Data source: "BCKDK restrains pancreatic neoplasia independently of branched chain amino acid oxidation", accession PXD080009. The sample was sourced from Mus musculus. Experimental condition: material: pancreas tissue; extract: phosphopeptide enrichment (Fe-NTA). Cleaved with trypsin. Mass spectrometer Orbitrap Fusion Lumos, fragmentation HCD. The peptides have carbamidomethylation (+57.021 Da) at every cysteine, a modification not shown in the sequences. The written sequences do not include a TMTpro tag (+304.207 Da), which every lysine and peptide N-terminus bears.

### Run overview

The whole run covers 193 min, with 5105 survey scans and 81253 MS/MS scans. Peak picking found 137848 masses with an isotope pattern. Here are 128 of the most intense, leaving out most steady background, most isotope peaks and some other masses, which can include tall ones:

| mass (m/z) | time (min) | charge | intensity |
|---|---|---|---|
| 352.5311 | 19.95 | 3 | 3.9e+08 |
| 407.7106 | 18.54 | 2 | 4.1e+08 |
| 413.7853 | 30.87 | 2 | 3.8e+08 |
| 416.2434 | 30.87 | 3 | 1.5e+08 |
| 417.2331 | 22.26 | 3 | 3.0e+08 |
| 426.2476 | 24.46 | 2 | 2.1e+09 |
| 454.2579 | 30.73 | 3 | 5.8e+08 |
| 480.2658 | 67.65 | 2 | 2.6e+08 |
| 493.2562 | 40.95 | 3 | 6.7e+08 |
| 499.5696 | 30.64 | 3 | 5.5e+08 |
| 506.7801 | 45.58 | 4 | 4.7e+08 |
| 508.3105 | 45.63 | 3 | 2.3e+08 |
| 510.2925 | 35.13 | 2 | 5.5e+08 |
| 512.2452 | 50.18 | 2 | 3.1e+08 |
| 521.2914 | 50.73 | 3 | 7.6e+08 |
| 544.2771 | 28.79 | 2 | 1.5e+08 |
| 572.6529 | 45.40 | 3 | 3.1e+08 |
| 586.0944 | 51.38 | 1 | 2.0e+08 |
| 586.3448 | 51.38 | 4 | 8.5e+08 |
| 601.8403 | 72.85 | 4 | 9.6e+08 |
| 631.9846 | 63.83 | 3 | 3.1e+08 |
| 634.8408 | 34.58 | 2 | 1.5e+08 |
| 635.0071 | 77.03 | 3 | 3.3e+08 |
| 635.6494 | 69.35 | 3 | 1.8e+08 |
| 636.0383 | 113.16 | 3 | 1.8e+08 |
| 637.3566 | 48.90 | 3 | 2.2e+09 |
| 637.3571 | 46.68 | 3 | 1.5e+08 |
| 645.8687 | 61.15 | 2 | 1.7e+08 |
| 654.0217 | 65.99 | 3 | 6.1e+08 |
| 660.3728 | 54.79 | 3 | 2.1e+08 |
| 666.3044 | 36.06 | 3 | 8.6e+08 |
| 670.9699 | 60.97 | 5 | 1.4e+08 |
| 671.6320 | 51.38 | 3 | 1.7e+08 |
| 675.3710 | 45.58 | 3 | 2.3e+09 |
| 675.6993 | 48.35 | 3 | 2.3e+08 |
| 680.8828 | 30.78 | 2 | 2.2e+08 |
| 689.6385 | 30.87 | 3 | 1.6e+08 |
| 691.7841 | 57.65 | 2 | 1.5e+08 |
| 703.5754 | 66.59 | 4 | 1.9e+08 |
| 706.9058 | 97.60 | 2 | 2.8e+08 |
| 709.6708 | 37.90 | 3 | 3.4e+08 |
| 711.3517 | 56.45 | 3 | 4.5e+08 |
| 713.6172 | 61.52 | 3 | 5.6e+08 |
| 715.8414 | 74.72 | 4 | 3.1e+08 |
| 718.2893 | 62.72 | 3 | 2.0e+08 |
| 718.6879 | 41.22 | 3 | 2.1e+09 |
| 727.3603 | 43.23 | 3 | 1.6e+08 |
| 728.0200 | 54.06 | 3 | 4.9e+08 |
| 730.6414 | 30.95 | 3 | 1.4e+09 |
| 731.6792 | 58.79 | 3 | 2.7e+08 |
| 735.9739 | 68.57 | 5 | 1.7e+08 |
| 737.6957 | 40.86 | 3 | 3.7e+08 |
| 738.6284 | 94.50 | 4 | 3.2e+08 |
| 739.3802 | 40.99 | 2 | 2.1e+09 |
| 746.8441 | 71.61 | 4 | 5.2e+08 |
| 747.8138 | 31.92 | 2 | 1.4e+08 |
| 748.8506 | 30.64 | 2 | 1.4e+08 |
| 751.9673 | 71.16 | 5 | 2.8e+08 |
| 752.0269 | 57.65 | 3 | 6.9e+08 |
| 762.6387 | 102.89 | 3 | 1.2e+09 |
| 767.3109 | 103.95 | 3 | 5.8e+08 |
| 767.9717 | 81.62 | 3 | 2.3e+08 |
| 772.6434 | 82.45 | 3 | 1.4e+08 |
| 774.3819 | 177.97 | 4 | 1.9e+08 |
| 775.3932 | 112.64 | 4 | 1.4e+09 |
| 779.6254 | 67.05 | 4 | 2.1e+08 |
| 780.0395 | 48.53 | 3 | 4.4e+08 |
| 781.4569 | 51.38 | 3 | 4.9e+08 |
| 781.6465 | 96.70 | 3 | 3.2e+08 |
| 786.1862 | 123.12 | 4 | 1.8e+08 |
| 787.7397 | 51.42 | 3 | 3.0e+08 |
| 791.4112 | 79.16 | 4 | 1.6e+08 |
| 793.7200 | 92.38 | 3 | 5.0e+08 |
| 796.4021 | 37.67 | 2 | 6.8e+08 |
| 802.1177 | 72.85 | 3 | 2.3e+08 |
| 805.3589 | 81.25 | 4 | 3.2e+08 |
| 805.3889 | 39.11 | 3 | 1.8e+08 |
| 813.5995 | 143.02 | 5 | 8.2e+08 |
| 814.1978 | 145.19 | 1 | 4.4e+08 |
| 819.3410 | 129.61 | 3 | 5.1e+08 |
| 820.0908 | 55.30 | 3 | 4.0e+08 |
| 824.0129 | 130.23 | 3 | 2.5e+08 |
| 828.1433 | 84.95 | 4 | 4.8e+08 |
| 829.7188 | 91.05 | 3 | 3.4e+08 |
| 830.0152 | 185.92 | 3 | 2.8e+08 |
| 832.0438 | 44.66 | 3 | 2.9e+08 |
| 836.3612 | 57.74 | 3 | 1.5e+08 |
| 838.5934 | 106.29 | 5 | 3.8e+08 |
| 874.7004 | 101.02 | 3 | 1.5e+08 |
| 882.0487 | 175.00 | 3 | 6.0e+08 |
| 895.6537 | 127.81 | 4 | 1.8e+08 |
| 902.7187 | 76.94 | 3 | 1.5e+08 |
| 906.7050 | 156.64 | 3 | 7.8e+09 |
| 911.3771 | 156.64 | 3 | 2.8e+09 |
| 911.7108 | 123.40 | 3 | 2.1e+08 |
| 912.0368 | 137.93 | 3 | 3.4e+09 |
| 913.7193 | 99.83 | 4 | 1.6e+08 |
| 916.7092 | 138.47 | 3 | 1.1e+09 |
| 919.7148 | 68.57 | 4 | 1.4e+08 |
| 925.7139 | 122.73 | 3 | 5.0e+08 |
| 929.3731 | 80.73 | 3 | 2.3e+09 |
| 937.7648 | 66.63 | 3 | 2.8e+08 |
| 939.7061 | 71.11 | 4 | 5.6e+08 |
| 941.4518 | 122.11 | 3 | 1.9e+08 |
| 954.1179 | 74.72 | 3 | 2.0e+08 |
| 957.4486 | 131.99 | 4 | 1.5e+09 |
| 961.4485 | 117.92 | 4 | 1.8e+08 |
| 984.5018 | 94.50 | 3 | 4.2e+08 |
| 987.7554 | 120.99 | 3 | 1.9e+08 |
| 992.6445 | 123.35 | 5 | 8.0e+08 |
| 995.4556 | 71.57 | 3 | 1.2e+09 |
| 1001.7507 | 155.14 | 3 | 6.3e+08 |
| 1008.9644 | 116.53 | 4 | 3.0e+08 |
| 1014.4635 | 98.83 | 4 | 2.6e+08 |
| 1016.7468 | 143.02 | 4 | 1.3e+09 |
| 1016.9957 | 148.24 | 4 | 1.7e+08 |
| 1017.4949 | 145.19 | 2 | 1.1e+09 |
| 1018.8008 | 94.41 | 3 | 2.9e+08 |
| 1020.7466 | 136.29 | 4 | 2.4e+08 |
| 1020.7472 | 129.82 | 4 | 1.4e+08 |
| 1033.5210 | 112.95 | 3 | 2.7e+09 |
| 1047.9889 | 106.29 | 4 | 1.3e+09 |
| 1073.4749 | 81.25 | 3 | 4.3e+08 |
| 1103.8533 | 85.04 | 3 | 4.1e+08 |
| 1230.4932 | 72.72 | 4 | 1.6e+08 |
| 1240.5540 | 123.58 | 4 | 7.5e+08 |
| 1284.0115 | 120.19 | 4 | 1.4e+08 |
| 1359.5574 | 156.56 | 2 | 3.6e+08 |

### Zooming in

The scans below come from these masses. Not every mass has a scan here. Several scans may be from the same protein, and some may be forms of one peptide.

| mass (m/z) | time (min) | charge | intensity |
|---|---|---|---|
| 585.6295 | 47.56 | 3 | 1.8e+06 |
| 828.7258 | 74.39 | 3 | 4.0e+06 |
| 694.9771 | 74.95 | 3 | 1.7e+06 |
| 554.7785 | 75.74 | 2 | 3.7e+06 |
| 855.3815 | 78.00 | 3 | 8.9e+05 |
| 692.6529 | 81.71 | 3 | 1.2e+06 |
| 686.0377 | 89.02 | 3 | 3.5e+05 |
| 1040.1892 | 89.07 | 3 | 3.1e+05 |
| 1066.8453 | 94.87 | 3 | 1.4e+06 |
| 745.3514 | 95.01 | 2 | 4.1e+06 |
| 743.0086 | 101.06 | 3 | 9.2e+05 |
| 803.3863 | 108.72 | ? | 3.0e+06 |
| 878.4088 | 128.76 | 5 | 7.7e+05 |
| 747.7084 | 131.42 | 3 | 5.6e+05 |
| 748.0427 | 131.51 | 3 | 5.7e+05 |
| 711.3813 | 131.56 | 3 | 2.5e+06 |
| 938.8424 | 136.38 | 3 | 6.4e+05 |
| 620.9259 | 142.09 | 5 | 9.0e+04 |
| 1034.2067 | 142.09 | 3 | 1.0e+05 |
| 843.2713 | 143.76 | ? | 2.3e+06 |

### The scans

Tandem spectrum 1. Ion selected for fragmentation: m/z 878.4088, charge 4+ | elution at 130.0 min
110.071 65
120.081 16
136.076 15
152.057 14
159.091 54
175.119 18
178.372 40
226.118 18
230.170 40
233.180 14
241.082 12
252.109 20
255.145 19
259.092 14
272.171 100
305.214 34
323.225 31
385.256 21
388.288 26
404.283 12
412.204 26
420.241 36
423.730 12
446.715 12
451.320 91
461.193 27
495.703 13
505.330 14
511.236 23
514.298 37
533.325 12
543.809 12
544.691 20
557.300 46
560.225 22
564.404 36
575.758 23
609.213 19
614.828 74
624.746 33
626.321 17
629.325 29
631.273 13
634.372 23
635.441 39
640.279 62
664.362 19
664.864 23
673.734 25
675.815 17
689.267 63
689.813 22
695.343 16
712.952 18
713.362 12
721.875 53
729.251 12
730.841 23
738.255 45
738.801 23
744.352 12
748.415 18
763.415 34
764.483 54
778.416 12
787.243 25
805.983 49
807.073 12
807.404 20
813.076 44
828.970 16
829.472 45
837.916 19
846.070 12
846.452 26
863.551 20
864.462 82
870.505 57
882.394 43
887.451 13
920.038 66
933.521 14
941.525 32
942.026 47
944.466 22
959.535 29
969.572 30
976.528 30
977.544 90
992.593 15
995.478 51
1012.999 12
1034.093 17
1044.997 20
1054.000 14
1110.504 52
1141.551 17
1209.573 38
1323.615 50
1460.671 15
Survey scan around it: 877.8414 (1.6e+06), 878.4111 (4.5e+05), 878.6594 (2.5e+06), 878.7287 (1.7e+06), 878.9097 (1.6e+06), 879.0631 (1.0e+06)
Best hit: unidentified

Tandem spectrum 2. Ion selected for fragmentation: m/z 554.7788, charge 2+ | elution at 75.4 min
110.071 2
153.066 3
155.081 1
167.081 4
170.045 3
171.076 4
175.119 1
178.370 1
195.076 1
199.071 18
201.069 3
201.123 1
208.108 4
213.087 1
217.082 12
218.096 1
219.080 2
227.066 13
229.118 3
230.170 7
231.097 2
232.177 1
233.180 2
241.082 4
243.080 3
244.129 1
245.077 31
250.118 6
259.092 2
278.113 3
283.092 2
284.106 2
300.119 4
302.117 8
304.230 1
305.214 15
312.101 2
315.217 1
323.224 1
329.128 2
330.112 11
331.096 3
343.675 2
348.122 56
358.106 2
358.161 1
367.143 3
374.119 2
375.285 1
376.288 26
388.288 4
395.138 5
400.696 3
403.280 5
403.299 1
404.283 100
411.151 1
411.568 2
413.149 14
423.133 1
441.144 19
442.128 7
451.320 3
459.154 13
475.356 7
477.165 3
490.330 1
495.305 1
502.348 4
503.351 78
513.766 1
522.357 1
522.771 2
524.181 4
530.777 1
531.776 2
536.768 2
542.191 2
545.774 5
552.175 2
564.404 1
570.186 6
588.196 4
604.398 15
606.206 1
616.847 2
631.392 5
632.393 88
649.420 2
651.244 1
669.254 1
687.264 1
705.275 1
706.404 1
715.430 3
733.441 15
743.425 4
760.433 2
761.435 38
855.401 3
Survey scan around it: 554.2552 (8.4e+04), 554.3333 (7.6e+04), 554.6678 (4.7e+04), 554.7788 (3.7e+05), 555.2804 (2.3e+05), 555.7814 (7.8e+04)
Best hit: VVEEMS(-18.01)E
Confidence: 80%
Alternative assignments: VVEEMSE(-18.01), probability 10%
Explained peaks (first sequence):
199.071,y2-H2O
201.069,internal-MS(-18.01)
201.123,internal-VE-CO
217.082,y2
229.118,internal-VE
231.097,internal-EE-CO
241.082,internal-EE-H2O
259.092,internal-EE
305.214,cleaved tag
330.112,y3-H2O
348.122,y3
358.161,internal-VEE
376.288,a1
404.283,b1
459.154,y4-H2O
475.356,a2
477.165,y4
503.351,b2
545.774,prec-H2O^2
588.196,y5-H2O
604.398,a3
606.206,y5
632.393,b3
687.264,y6-H2O
705.275,y6
733.441,a4
743.425,b4-H2O
761.435,b4

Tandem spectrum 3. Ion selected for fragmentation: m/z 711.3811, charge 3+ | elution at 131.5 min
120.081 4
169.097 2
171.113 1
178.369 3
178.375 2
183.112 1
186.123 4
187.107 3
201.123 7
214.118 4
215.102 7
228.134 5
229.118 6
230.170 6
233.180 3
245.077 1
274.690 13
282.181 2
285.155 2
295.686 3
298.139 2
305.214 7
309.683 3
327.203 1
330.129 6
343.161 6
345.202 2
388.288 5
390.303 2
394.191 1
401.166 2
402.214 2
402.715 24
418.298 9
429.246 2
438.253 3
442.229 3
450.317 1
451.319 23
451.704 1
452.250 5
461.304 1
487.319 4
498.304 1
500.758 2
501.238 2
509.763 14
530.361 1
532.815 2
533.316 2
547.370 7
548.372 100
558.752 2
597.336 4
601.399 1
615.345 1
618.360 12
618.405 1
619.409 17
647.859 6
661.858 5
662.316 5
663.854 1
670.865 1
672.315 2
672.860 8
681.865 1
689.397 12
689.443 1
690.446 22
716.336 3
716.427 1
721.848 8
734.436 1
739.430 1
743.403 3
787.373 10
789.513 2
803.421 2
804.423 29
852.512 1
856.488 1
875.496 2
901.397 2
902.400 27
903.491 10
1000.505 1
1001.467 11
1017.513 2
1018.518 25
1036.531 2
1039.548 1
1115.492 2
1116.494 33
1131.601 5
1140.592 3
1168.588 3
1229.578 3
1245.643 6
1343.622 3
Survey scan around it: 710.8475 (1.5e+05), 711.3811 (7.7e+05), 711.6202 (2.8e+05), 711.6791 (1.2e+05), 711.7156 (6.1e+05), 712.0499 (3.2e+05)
Best hit: IS(+79.97)MADVDLNVAAPK
Confidence: 99%
Explained peaks:
169.097,internal-AP
171.113,internal-VA
186.123,internal-NV-CO
187.107,internal-DV-CO
201.123,internal-DL-CO
214.118,internal-NV
215.102,internal-DV
228.134,internal-LN
229.118,internal-DL
274.690,y2^2
285.155,internal-NVA
305.214,cleaved tag
327.203,internal-LNV
330.129,internal-DVD
343.161,internal-DLN
390.303,a1
401.166,internal-ADVD
418.298,b1
442.229,internal-VDLN
451.319,y1
487.319,b2-H3PO4
530.361,y2-H2O
548.372,y2
601.399,y3-H2O
618.360,b3-H3PO4
619.409,y3
689.397,b4-H3PO4
690.446,y4
716.336,b3
787.373,b4
789.513,y5
804.423,b5-H3PO4
902.400,b5
903.491,b6-H3PO4
1001.467,b6
1018.518,b7-H3PO4
1116.494,b7
1131.601,b8-H3PO4
1229.578,b8
1245.643,b9-H3PO4
1343.622,b9

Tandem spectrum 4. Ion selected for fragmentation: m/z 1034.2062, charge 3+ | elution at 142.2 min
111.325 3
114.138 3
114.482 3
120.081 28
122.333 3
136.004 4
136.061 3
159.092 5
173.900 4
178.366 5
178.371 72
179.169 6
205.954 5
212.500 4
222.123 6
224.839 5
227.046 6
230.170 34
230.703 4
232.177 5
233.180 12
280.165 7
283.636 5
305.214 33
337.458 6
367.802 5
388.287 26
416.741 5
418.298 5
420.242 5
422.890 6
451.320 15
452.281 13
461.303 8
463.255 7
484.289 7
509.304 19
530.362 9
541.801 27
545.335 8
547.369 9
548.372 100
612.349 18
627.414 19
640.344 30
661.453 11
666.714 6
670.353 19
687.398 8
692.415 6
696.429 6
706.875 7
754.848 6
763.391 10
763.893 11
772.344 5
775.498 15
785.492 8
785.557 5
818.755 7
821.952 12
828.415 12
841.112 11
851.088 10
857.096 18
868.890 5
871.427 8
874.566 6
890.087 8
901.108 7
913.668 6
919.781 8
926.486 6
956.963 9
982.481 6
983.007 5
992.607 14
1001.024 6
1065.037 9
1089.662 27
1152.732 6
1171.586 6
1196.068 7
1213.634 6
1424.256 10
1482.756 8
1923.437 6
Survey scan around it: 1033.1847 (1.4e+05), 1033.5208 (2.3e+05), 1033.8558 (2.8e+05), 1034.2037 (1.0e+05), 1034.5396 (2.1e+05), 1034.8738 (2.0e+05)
Best hit: FGMPGFKAES(+79.97)PEMEVNLPK
Confidence: 99%
Explained peaks:
120.081,immonium F
305.214,cleaved tag
451.320,y1
452.281,b1
509.304,b2
530.362,y2-H2O
548.372,y2
612.349,a3
640.344,b3
661.453,y3
687.398,b7^2
775.498,y4
821.952,b10-H3PO4^2
874.566,y5
1065.037,b14-H3PO4^2
1171.586,b16-H3PO4^2

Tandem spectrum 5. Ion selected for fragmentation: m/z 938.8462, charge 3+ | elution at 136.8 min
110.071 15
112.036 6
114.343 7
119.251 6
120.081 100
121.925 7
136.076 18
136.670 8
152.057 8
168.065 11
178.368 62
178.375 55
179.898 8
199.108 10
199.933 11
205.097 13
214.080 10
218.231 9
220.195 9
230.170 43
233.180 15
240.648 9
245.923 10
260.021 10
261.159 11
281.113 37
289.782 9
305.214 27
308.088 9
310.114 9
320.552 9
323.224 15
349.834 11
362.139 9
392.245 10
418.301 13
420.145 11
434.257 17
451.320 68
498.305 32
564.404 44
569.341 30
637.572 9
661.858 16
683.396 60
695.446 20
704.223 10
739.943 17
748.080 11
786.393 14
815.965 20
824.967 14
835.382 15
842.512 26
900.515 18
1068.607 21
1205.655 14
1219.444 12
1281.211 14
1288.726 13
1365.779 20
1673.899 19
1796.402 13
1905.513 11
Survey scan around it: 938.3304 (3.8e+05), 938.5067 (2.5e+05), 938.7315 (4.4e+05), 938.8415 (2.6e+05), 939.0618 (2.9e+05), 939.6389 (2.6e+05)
Best hit: EGVKDIDITS(+79.97)PEFMIK
Confidence: 85%
Alternative assignments: EGVKDIDIT(+79.97)SPEFMIK, probability 15%
Explained peaks (first sequence):
120.081,immonium F
305.214,cleaved tag
434.257,b1
451.320,y1
564.404,y2
569.341,b5^2
683.396,b7^2
695.446,y3
739.943,b8^2
824.967,b10-H3PO4^2
842.512,y4
1068.607,y6
1365.779,b7

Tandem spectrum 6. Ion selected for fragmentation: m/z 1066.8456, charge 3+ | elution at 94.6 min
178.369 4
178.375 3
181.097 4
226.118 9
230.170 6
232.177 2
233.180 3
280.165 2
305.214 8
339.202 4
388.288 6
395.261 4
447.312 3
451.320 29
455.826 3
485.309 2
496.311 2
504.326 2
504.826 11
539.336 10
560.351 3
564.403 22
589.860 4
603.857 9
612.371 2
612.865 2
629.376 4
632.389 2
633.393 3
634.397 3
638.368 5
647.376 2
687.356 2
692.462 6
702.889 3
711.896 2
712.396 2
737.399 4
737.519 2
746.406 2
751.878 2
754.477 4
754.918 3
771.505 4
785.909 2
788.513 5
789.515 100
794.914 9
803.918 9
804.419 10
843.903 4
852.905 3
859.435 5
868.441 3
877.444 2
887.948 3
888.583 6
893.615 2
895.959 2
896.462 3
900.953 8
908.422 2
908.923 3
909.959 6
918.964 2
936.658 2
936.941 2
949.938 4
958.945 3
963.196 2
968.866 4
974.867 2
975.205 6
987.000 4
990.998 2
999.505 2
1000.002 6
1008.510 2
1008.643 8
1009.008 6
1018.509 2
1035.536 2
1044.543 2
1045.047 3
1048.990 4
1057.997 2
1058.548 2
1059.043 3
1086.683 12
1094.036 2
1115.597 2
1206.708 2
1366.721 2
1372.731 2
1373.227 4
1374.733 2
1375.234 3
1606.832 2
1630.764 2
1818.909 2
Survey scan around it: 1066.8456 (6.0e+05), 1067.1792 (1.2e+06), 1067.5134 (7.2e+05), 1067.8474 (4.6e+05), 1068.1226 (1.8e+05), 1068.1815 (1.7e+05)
Best hit: KRDS(+79.97)ES(+79.97)ESDET(+79.97)PTVPQLK
Confidence: 60%
Alternative assignments: KRDS(+79.97)ESES(+79.97)DET(+79.97)PTVPQLK, probability 35%
Explained peaks (first sequence):
226.118,internal-PQ
305.214,cleaved tag
339.202,internal-PQL
395.261,y4^2
447.312,b2^2
451.320,y1
496.311,b3-NH3^2
504.826,b3^2
539.336,b4-H3PO4^2
564.403,y2
603.857,b5-H3PO4^2
687.356,b6-H3PO4^2
692.462,y3
737.519,b1
751.878,b7-H3PO4^2
771.505,y4-H2O
789.515,y4
852.905,b9-H3PO4^2
888.583,y5
893.615,b2
1008.643,b3
1086.683,y7
1206.708,b5-H3PO4

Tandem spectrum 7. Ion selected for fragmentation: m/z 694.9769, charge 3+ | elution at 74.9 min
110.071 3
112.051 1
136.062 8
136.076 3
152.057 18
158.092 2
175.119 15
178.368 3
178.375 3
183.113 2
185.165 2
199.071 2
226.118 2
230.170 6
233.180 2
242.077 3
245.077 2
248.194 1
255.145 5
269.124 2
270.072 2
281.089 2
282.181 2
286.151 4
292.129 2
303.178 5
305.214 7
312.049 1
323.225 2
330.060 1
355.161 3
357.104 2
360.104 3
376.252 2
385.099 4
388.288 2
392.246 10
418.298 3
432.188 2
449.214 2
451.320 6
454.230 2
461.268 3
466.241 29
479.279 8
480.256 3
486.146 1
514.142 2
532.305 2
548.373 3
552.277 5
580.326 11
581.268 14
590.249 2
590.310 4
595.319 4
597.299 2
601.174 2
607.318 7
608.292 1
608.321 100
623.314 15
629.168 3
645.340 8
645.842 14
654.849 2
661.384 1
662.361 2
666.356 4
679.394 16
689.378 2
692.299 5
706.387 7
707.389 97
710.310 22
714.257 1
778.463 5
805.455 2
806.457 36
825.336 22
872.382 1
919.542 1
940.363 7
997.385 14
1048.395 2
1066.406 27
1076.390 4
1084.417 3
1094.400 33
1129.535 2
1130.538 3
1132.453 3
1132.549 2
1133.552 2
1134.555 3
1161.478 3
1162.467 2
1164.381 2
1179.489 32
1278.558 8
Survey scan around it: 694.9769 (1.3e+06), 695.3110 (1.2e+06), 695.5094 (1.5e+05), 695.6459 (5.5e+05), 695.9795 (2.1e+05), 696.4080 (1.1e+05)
Best hit: SSEVVLS(+79.97)GDDEDYQR
Confidence: 99%
Explained peaks:
136.076,immonium Y
158.092,y1-NH3
175.119,y1
245.077,internal-DE
281.089,internal-LS(+79.97)
286.151,y2-NH3
292.129,internal-YQ
303.178,y2
305.214,cleaved tag
360.104,internal-DDE
392.246,b1
449.214,y3-NH3
461.268,b2-H2O
466.241,y3
479.279,b2
580.326,a3
581.268,y4
590.249,y10-H3PO4^2
590.310,b3-H2O
608.321,b3
679.394,a4
689.378,b4-H2O
692.299,y5-H2O
707.389,b4
710.310,y5
778.463,a5
806.457,b5
825.336,y6
919.542,b6
940.363,y7
997.385,y8
1066.406,y9-H3PO4
1164.381,y9
1179.489,y10-H3PO4
1278.558,y11-H3PO4

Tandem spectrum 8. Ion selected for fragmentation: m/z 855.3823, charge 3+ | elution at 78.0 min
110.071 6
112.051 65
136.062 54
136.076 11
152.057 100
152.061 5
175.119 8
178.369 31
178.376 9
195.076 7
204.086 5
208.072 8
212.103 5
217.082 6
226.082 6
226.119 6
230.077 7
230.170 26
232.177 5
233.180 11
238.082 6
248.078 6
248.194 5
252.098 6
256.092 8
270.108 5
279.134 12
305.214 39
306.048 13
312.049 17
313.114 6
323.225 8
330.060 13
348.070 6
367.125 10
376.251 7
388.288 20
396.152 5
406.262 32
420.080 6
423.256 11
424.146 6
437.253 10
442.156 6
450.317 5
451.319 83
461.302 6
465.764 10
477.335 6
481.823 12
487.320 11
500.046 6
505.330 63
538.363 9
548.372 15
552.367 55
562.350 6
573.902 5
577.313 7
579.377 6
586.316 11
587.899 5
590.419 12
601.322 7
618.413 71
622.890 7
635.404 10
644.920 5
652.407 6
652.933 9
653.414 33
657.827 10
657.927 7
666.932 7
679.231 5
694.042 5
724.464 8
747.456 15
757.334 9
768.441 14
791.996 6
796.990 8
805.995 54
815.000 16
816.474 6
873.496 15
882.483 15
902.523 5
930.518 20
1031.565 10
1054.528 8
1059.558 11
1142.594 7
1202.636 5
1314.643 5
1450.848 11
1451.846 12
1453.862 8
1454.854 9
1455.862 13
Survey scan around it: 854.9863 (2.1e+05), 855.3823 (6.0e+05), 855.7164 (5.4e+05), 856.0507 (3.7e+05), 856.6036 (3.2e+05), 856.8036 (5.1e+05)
Best hit: TVLES(+79.97)GGET(+79.97)GDGDNDTTK
Confidence: 99%
Explained peaks:
230.077,internal-GDG
305.214,cleaved tag
406.262,b1
451.319,y1
477.335,a2
487.320,b2-H2O
505.330,b2
552.367,y2
590.419,a3
618.413,b3
635.404,y3-H2O
653.414,y3
747.456,b4
768.441,y4
816.474,b5-H3PO4
873.496,b6-H3PO4
882.483,y5
930.518,b7-H3PO4
1054.528,y7
1059.558,b8-H3PO4

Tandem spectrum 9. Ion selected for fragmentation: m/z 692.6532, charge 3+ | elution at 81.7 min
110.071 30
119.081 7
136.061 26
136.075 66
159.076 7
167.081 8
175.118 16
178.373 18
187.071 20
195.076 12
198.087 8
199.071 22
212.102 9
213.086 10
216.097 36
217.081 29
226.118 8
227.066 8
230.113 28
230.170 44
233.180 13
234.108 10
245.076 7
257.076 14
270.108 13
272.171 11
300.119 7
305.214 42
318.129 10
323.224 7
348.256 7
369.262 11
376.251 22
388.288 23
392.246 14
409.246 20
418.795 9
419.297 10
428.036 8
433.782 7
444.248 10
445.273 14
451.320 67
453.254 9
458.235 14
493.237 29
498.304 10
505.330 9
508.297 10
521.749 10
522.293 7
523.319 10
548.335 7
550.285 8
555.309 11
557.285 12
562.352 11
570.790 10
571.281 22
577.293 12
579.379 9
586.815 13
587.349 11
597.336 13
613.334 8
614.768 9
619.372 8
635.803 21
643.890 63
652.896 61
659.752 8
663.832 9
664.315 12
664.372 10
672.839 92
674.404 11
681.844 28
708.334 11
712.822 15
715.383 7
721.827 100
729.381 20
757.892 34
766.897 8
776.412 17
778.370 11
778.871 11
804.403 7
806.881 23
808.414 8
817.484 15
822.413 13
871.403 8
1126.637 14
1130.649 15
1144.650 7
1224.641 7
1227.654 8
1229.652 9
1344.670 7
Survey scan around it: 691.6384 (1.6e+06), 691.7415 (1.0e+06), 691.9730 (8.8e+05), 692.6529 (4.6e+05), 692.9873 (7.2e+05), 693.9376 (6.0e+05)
Best hit: LRS(+79.97)EDGVEGDLGETQS
Confidence: 99%
Explained peaks:
216.097,y2-H2O
217.081,y2-NH3
234.108,y2
305.214,cleaved tag
318.129,y3-NH3
444.248,b5-H3PO4^2
493.237,b5^2
521.749,b6^2
522.293,b7-H3PO4^2
571.281,b7^2
586.815,b8-H3PO4^2
635.803,b8^2
664.315,b9^2
672.839,b10-H3PO4^2
712.822,b10-H2O^2
721.827,b10^2
729.381,b11-H3PO4^2
757.892,b12-H3PO4^2
778.370,b11^2
778.871,b11^2 M+1
806.881,b12^2
822.413,b13-H3PO4^2
871.403,b13^2
1229.652,b9-H3PO4
1344.670,b10-H3PO4

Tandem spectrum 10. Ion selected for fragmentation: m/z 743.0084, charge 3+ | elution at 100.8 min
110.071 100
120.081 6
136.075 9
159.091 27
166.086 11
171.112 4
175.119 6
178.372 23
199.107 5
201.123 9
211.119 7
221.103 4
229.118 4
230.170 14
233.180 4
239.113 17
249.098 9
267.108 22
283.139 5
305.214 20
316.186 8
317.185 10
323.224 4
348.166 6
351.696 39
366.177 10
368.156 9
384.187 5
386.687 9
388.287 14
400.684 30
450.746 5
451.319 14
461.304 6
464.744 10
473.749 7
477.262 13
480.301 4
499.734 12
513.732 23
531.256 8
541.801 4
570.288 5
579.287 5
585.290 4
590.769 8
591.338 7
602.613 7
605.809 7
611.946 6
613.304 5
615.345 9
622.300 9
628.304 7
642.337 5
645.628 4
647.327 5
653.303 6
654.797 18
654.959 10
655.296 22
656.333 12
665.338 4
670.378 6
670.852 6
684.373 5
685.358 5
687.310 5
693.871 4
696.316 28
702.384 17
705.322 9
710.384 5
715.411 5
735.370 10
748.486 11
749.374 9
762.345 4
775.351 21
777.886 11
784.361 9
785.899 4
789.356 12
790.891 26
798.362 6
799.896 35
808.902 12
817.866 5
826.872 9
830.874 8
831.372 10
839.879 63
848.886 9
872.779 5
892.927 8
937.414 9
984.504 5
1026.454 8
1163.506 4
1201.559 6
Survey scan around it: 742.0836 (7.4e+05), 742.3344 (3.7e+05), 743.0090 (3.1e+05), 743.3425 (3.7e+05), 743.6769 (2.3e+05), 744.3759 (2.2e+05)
Best hit: GDRS(+79.97)PEPGQTWTHEVF
Confidence: 99%
Explained peaks:
110.071,immonium H
120.081,immonium F
159.091,immonium W
166.086,y1
201.123,internal-EV-CO
211.119,internal-TH-CO
221.103,internal-TH-H2O
229.118,internal-EV
239.113,internal-TH
249.098,internal-HE-H2O
267.108,internal-HE
283.139,internal-PGQ
305.214,cleaved tag
317.185,b3^2
348.166,internal-HEV-H2O
351.696,b4-H3PO4^2
366.177,internal-HEV
368.156,internal-THE
384.187,internal-PGQT
400.684,b4^2
464.744,b6-H3PO4^2
477.262,b2
513.732,b6^2
531.256,y4
590.769,b8^2
605.809,b9-H3PO4^2
654.797,b9^2
655.296,b9^2 M+1
656.333,b10-H3PO4^2
696.316,b10-H2O^2
702.384,b4-H3PO4
705.322,b10^2
749.374,b11-H3PO4^2
789.356,b11-H2O^2
798.362,b11^2
799.896,b12-H3PO4^2
839.879,b12-H2O^2
848.886,b12^2
1026.454,b6
1163.506,b8-NH3
1201.559,y10

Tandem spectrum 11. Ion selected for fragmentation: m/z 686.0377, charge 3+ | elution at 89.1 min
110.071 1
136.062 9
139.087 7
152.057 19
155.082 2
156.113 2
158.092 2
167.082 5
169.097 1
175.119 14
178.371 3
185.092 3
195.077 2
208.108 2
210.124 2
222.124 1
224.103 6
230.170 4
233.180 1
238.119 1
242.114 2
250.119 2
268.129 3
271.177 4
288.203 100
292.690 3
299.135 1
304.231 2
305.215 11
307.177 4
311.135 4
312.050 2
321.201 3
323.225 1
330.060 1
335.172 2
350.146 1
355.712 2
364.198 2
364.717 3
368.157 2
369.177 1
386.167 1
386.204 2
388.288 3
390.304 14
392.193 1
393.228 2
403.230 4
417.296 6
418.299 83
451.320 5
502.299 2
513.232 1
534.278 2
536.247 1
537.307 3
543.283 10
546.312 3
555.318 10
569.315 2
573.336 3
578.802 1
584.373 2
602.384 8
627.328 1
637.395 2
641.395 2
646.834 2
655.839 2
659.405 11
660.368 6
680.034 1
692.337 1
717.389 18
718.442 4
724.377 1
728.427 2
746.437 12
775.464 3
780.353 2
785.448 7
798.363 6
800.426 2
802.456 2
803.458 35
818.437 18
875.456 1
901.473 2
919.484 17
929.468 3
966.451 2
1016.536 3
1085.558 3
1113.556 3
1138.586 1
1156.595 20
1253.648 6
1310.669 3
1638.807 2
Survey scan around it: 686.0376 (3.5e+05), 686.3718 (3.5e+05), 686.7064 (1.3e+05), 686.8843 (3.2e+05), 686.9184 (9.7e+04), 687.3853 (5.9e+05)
Best hit: LPSGSGPAS(-18.01)PTTGSAVDIR
Confidence: 90%
Explained peaks:
139.087,internal-S(-18.01)P-CO
155.082,internal-GP
158.092,y1-NH3
167.082,internal-S(-18.01)P
169.097,internal-PA
175.119,y1
185.092,internal-PS
224.103,internal-PSG-H2O
238.119,internal-PAS(-18.01)
242.114,internal-PSG
250.119,internal-S(-18.01)PT-H2O
268.129,internal-S(-18.01)PT
271.177,y2-NH3
288.203,y2
299.135,internal-GSGP
305.215,cleaved tag
335.172,internal-PAS(-18.01)P
369.177,internal-S(-18.01)PTT
386.167,internal-PSGSG
386.204,y3-NH3
390.304,a1
403.230,y3
418.299,b1
502.299,y4
534.278,y11-H2O^2
543.283,y11^2
573.336,y5
578.802,y12^2
584.373,b3-H2O
602.384,b3
627.328,y13^2
641.395,b4-H2O
646.834,y14-H2O^2
655.839,y14^2
659.405,b4
660.368,y6
680.034,prec-H2O^3
717.389,y7
718.442,a5
728.427,b5-H2O
746.437,b5
775.464,a6
785.448,b6-H2O
800.426,y8-H2O
803.458,b6
818.437,y8
901.473,y9-H2O
919.484,y9
1016.536,y10
1085.558,y11
1138.586,y12-H2O
1156.595,y12
1253.648,y13
1310.669,y14
1638.807,y18

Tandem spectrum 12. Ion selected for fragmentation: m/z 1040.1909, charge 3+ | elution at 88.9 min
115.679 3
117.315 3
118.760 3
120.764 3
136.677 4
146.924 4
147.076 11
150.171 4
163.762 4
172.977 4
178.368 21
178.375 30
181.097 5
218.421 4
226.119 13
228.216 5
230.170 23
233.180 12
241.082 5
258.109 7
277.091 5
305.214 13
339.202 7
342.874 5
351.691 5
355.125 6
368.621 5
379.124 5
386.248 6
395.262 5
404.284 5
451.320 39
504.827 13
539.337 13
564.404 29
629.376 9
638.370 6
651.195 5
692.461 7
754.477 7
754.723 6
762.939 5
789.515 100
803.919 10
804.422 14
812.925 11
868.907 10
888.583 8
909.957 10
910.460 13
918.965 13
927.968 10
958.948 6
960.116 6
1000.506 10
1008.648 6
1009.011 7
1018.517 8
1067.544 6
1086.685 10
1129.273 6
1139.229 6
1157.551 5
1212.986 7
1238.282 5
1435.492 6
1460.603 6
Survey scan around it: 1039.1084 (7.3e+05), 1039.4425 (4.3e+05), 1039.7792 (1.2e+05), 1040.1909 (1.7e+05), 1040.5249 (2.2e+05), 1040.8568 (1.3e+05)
Best hit: KRDS(+79.97)ESESDET(+79.97)PTVPQLK
Confidence: 65%
Alternative assignments: KRDSESES(+79.97)DET(+79.97)PTVPQLK, probability 15%; KRDSES(+79.97)ESDET(+79.97)PTVPQLK, probability 5%; other, probability 15%
Explained peaks (first sequence):
305.214,cleaved tag
339.202,internal-PQL
395.262,y4^2
451.320,y1
504.827,b3^2
539.337,b4-H3PO4^2
564.404,y2
692.461,y3
789.515,y4
812.925,b9-H3PO4^2
888.583,y5
1008.648,b3
1086.685,y7

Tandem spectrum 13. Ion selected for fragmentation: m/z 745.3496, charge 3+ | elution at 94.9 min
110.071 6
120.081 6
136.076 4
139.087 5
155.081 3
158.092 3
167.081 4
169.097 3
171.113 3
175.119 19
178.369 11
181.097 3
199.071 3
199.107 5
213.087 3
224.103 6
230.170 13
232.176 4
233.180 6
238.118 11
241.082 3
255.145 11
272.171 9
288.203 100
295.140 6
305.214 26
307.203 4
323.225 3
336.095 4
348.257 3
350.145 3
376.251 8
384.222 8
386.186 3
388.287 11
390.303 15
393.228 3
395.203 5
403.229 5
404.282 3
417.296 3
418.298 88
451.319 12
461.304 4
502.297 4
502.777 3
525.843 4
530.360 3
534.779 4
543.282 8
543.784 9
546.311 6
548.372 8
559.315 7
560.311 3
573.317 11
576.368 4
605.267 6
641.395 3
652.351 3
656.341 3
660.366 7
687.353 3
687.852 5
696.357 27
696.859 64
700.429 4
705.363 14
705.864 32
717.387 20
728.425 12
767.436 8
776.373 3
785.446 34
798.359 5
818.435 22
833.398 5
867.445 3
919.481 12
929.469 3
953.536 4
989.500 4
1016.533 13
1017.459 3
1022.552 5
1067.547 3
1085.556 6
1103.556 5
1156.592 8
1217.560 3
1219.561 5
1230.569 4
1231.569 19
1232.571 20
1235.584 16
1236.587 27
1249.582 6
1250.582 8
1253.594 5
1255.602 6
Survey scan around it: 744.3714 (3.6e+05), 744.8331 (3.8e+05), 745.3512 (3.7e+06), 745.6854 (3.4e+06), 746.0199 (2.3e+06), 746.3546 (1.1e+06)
Against scan 11, the neutral mass is about 177.94 Da heavier. The peaks in common include that scan's y2, y3, y4, y6, y7, y8, y9 and y10.
Best hit: LPSGS(+79.97)GPAS(+79.97)PTTGSAVDIR
Confidence: 65%
Alternative assignments: LPS(+79.97)GSGPAS(+79.97)PTTGSAVDIR, probability 30%
Explained peaks (first sequence):
158.092,y1-NH3
175.119,y1
288.203,y2
305.214,cleaved tag
336.095,internal-PAS(+79.97)
390.303,a1
403.229,y3
418.298,b1
502.297,y4
543.282,y11-H3PO4^2
543.784,y11-H3PO4^2 M+1
641.395,b4-H2O
660.366,y6
717.387,y7
728.425,b5-H3PO4
785.446,b6-H3PO4
818.435,y8
919.481,y9
953.536,b8-H3PO4
1016.533,y10
1085.556,y11-H3PO4
1156.592,y12-H3PO4

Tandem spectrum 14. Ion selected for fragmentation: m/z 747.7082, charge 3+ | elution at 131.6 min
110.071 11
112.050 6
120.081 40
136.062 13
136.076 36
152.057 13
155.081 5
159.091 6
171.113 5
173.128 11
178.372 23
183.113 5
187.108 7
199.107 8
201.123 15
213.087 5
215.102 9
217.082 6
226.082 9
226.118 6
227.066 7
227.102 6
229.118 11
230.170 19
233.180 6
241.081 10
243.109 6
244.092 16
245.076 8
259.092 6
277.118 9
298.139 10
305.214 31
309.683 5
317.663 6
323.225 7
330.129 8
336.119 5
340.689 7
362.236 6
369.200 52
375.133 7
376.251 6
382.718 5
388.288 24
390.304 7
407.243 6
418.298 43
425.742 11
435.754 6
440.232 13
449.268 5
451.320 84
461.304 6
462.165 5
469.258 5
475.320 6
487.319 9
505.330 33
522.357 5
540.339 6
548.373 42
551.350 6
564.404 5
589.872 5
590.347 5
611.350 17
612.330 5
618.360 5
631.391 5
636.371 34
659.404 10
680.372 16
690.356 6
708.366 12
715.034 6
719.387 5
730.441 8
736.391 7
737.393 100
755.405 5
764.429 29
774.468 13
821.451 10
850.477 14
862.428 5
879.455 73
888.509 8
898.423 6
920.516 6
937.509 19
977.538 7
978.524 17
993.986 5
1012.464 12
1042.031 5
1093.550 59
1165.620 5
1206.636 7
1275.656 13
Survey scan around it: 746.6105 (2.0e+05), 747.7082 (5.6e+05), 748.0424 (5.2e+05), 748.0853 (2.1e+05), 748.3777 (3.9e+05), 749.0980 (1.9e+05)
Best hit: ISMQDVDLSLGS(+79.97)CK
Confidence: 99%
Explained peaks:
171.113,internal-LG
173.128,internal-LS-CO
183.113,internal-LS-H2O
187.108,internal-DV-CO
201.123,internal-LS
215.102,internal-DV
229.118,internal-DL
244.092,internal-QD
305.214,cleaved tag
330.129,internal-DVD
340.689,y3-H3PO4^2
369.200,y4-H3PO4^2
375.133,internal-MQD
390.304,a1
418.298,b1
425.742,y5-H3PO4^2
451.320,y1
462.165,internal-SMQD
469.258,y6-H3PO4^2
487.319,b2-H2O
505.330,b2
611.350,y2
618.360,b3-H2O
636.371,b3
680.372,y3-H3PO4
690.356,y10-H3PO4^2
737.393,y4-H3PO4
764.429,b4
850.477,y5-H3PO4
862.428,b5-NH3
879.455,b5
937.509,y6-H3PO4
978.524,b6
1093.550,b7
1165.620,y8-H3PO4
1206.636,b8
1275.656,b9-H2O

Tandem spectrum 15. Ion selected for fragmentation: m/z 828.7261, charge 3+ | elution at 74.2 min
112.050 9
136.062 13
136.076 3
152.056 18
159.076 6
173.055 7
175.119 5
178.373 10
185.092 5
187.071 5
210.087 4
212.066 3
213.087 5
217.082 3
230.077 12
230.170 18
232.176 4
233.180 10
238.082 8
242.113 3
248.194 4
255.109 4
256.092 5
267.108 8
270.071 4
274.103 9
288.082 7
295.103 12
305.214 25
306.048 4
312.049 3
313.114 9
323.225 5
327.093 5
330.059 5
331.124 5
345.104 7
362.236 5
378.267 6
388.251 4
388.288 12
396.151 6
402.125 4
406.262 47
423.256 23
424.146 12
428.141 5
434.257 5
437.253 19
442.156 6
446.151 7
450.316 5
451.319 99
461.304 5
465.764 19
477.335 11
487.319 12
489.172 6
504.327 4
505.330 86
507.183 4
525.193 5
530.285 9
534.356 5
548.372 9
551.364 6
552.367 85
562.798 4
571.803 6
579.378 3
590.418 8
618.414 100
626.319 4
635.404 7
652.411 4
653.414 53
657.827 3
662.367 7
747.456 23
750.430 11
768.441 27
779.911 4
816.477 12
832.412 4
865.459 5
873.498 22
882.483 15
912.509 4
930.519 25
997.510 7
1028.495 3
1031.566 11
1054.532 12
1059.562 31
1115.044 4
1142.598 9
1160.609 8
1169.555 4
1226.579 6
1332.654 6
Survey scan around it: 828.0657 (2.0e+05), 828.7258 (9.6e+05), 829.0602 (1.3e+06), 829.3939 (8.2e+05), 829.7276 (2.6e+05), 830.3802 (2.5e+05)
Relative to scan 8, this peptide measures about 79.97 Da lighter. Shared peaks include scan 8's b3, b4, y1, y2, y3, y4, y5 and y7.
Best hit: TVLES(+79.97)GGETGDGDNDTTK
Confidence: 99%
Explained peaks:
159.076,internal-TG
173.055,internal-GD
187.071,internal-GE
217.082,internal-DT
230.077,internal-DN
256.092,internal-TGD-H2O
274.103,internal-TGD
288.082,internal-DGD
305.214,cleaved tag
313.114,internal-NDT-H2O
331.124,internal-NDT
345.104,internal-DND
378.267,a1
402.125,internal-DGDN
406.262,b1
446.151,internal-DNDT
451.319,y1
477.335,a2
487.319,b2-H2O
505.330,b2
534.356,y2-H2O
552.367,y2
590.418,a3
618.414,b3
635.404,y3-H2O
653.414,y3
747.456,b4
750.430,y4-H2O
768.441,y4
816.477,b5-H3PO4
865.459,y5-NH3
873.498,b6-H3PO4
882.483,y5
930.519,b7-H3PO4
997.510,y6
1028.495,b7
1054.532,y7
1059.562,b8-H3PO4
1160.609,b9-H3PO4
1169.555,y8
1226.579,y9
1332.654,b11-H3PO4

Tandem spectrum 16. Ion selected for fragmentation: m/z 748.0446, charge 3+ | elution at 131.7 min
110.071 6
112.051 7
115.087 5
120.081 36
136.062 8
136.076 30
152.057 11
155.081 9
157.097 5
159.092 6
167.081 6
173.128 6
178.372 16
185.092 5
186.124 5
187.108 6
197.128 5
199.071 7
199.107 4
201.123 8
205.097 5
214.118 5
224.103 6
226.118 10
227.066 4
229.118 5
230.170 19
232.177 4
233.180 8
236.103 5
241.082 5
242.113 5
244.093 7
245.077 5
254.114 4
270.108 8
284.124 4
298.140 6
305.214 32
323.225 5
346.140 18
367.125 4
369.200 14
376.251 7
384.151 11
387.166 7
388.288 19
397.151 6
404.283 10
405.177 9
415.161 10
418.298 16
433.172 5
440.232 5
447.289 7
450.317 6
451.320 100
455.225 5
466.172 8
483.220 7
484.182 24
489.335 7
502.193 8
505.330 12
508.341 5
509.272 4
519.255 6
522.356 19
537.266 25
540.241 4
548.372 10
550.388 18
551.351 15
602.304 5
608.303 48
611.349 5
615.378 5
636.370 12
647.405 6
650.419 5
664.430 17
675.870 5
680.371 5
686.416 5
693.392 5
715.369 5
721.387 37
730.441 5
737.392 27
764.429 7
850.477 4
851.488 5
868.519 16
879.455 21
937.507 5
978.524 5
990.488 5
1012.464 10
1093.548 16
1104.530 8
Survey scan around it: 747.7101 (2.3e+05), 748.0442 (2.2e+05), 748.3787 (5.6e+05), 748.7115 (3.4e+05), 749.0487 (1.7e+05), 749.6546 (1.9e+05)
Best hit: ISMQDVDLSLGS(+79.97)CK picked at isotope +1
Confidence: 98%
Explained peaks:
305.214,cleaved tag
369.200,y4-H3PO4^2
418.298,b1
451.320,y1
505.330,b2
611.349,y2
636.370,b3
680.371,y3-H3PO4
737.392,y4-H3PO4
764.429,b4
850.477,y5-H3PO4
851.488,y5-H3PO4 M+1
879.455,b5
937.507,y6-H3PO4
978.524,b6
1093.548,b7

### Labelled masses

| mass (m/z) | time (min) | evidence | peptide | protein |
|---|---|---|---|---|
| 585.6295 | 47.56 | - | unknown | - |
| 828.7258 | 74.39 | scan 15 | TVLES(+79.97)GGETGDGDNDTTK | Dkc1 |
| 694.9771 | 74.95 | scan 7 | SSEVVLS(+79.97)GDDEDYQR | Ahnak |
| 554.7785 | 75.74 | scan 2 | VVEEMS(-18.01)E (site uncertain) | Dkc1 |
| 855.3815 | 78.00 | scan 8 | TVLES(+79.97)GGET(+79.97)GDGDNDTTK | Dkc1 |
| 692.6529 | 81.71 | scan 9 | LRS(+79.97)EDGVEGDLGETQS | Ahnak |
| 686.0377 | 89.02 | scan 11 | LPSGSGPAS(-18.01)PTTGSAVDIR | Ahnak |
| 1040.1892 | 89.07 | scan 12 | KRDS(+79.97)ESESDET(+79.97)PTVPQLK (site uncertain) | Dkc1 |
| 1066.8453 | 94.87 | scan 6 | KRDS(+79.97)ES(+79.97)ESDET(+79.97)PTVPQLK (site uncertain) | Dkc1 |
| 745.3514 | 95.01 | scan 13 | LPSGS(+79.97)GPAS(+79.97)PTTGSAVDIR (site uncertain) | Ahnak |
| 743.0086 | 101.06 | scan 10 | GDRS(+79.97)PEPGQTWTHEVF | Ahnak |
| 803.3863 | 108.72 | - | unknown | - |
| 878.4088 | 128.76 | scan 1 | unknown | - |
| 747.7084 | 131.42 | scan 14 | ISMQDVDLSLGS(+79.97)CK | Ahnak |
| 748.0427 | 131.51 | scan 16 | ISMQDVDLSLGS(+79.97)CK picked at isotope +1 | Ahnak |
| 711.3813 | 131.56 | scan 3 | IS(+79.97)MADVDLNVAAPK | Ahnak |
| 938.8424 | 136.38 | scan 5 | EGVKDIDITS(+79.97)PEFMIK (site uncertain) | Ahnak |
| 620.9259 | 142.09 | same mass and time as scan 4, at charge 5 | FGMPGFKAES(+79.97)PEMEVNLPK | Ahnak |
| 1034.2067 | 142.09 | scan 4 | FGMPGFKAES(+79.97)PEMEVNLPK | Ahnak |
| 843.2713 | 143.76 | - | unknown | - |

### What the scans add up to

- Scans 2, 6, 8, 12 and 15: 3 peptides of H/ACA ribonucleoprotein complex subunit DKC1 (Dkc1, Q9ESX5). These scans cover residues 448-465, 477-494 and 503-509 of its 509 residues.
- Scans 3, 4, 5, 7, 9, 10, 11, 13, 14 and 16: 8 peptides of AHNAK nucleoprotein (Ahnak, E9Q616). These scans cover residues 91-106, 110-124, 134-149, 169-184, 209-227, 506-519, 575-588 and 884-902 of its 5656 residues.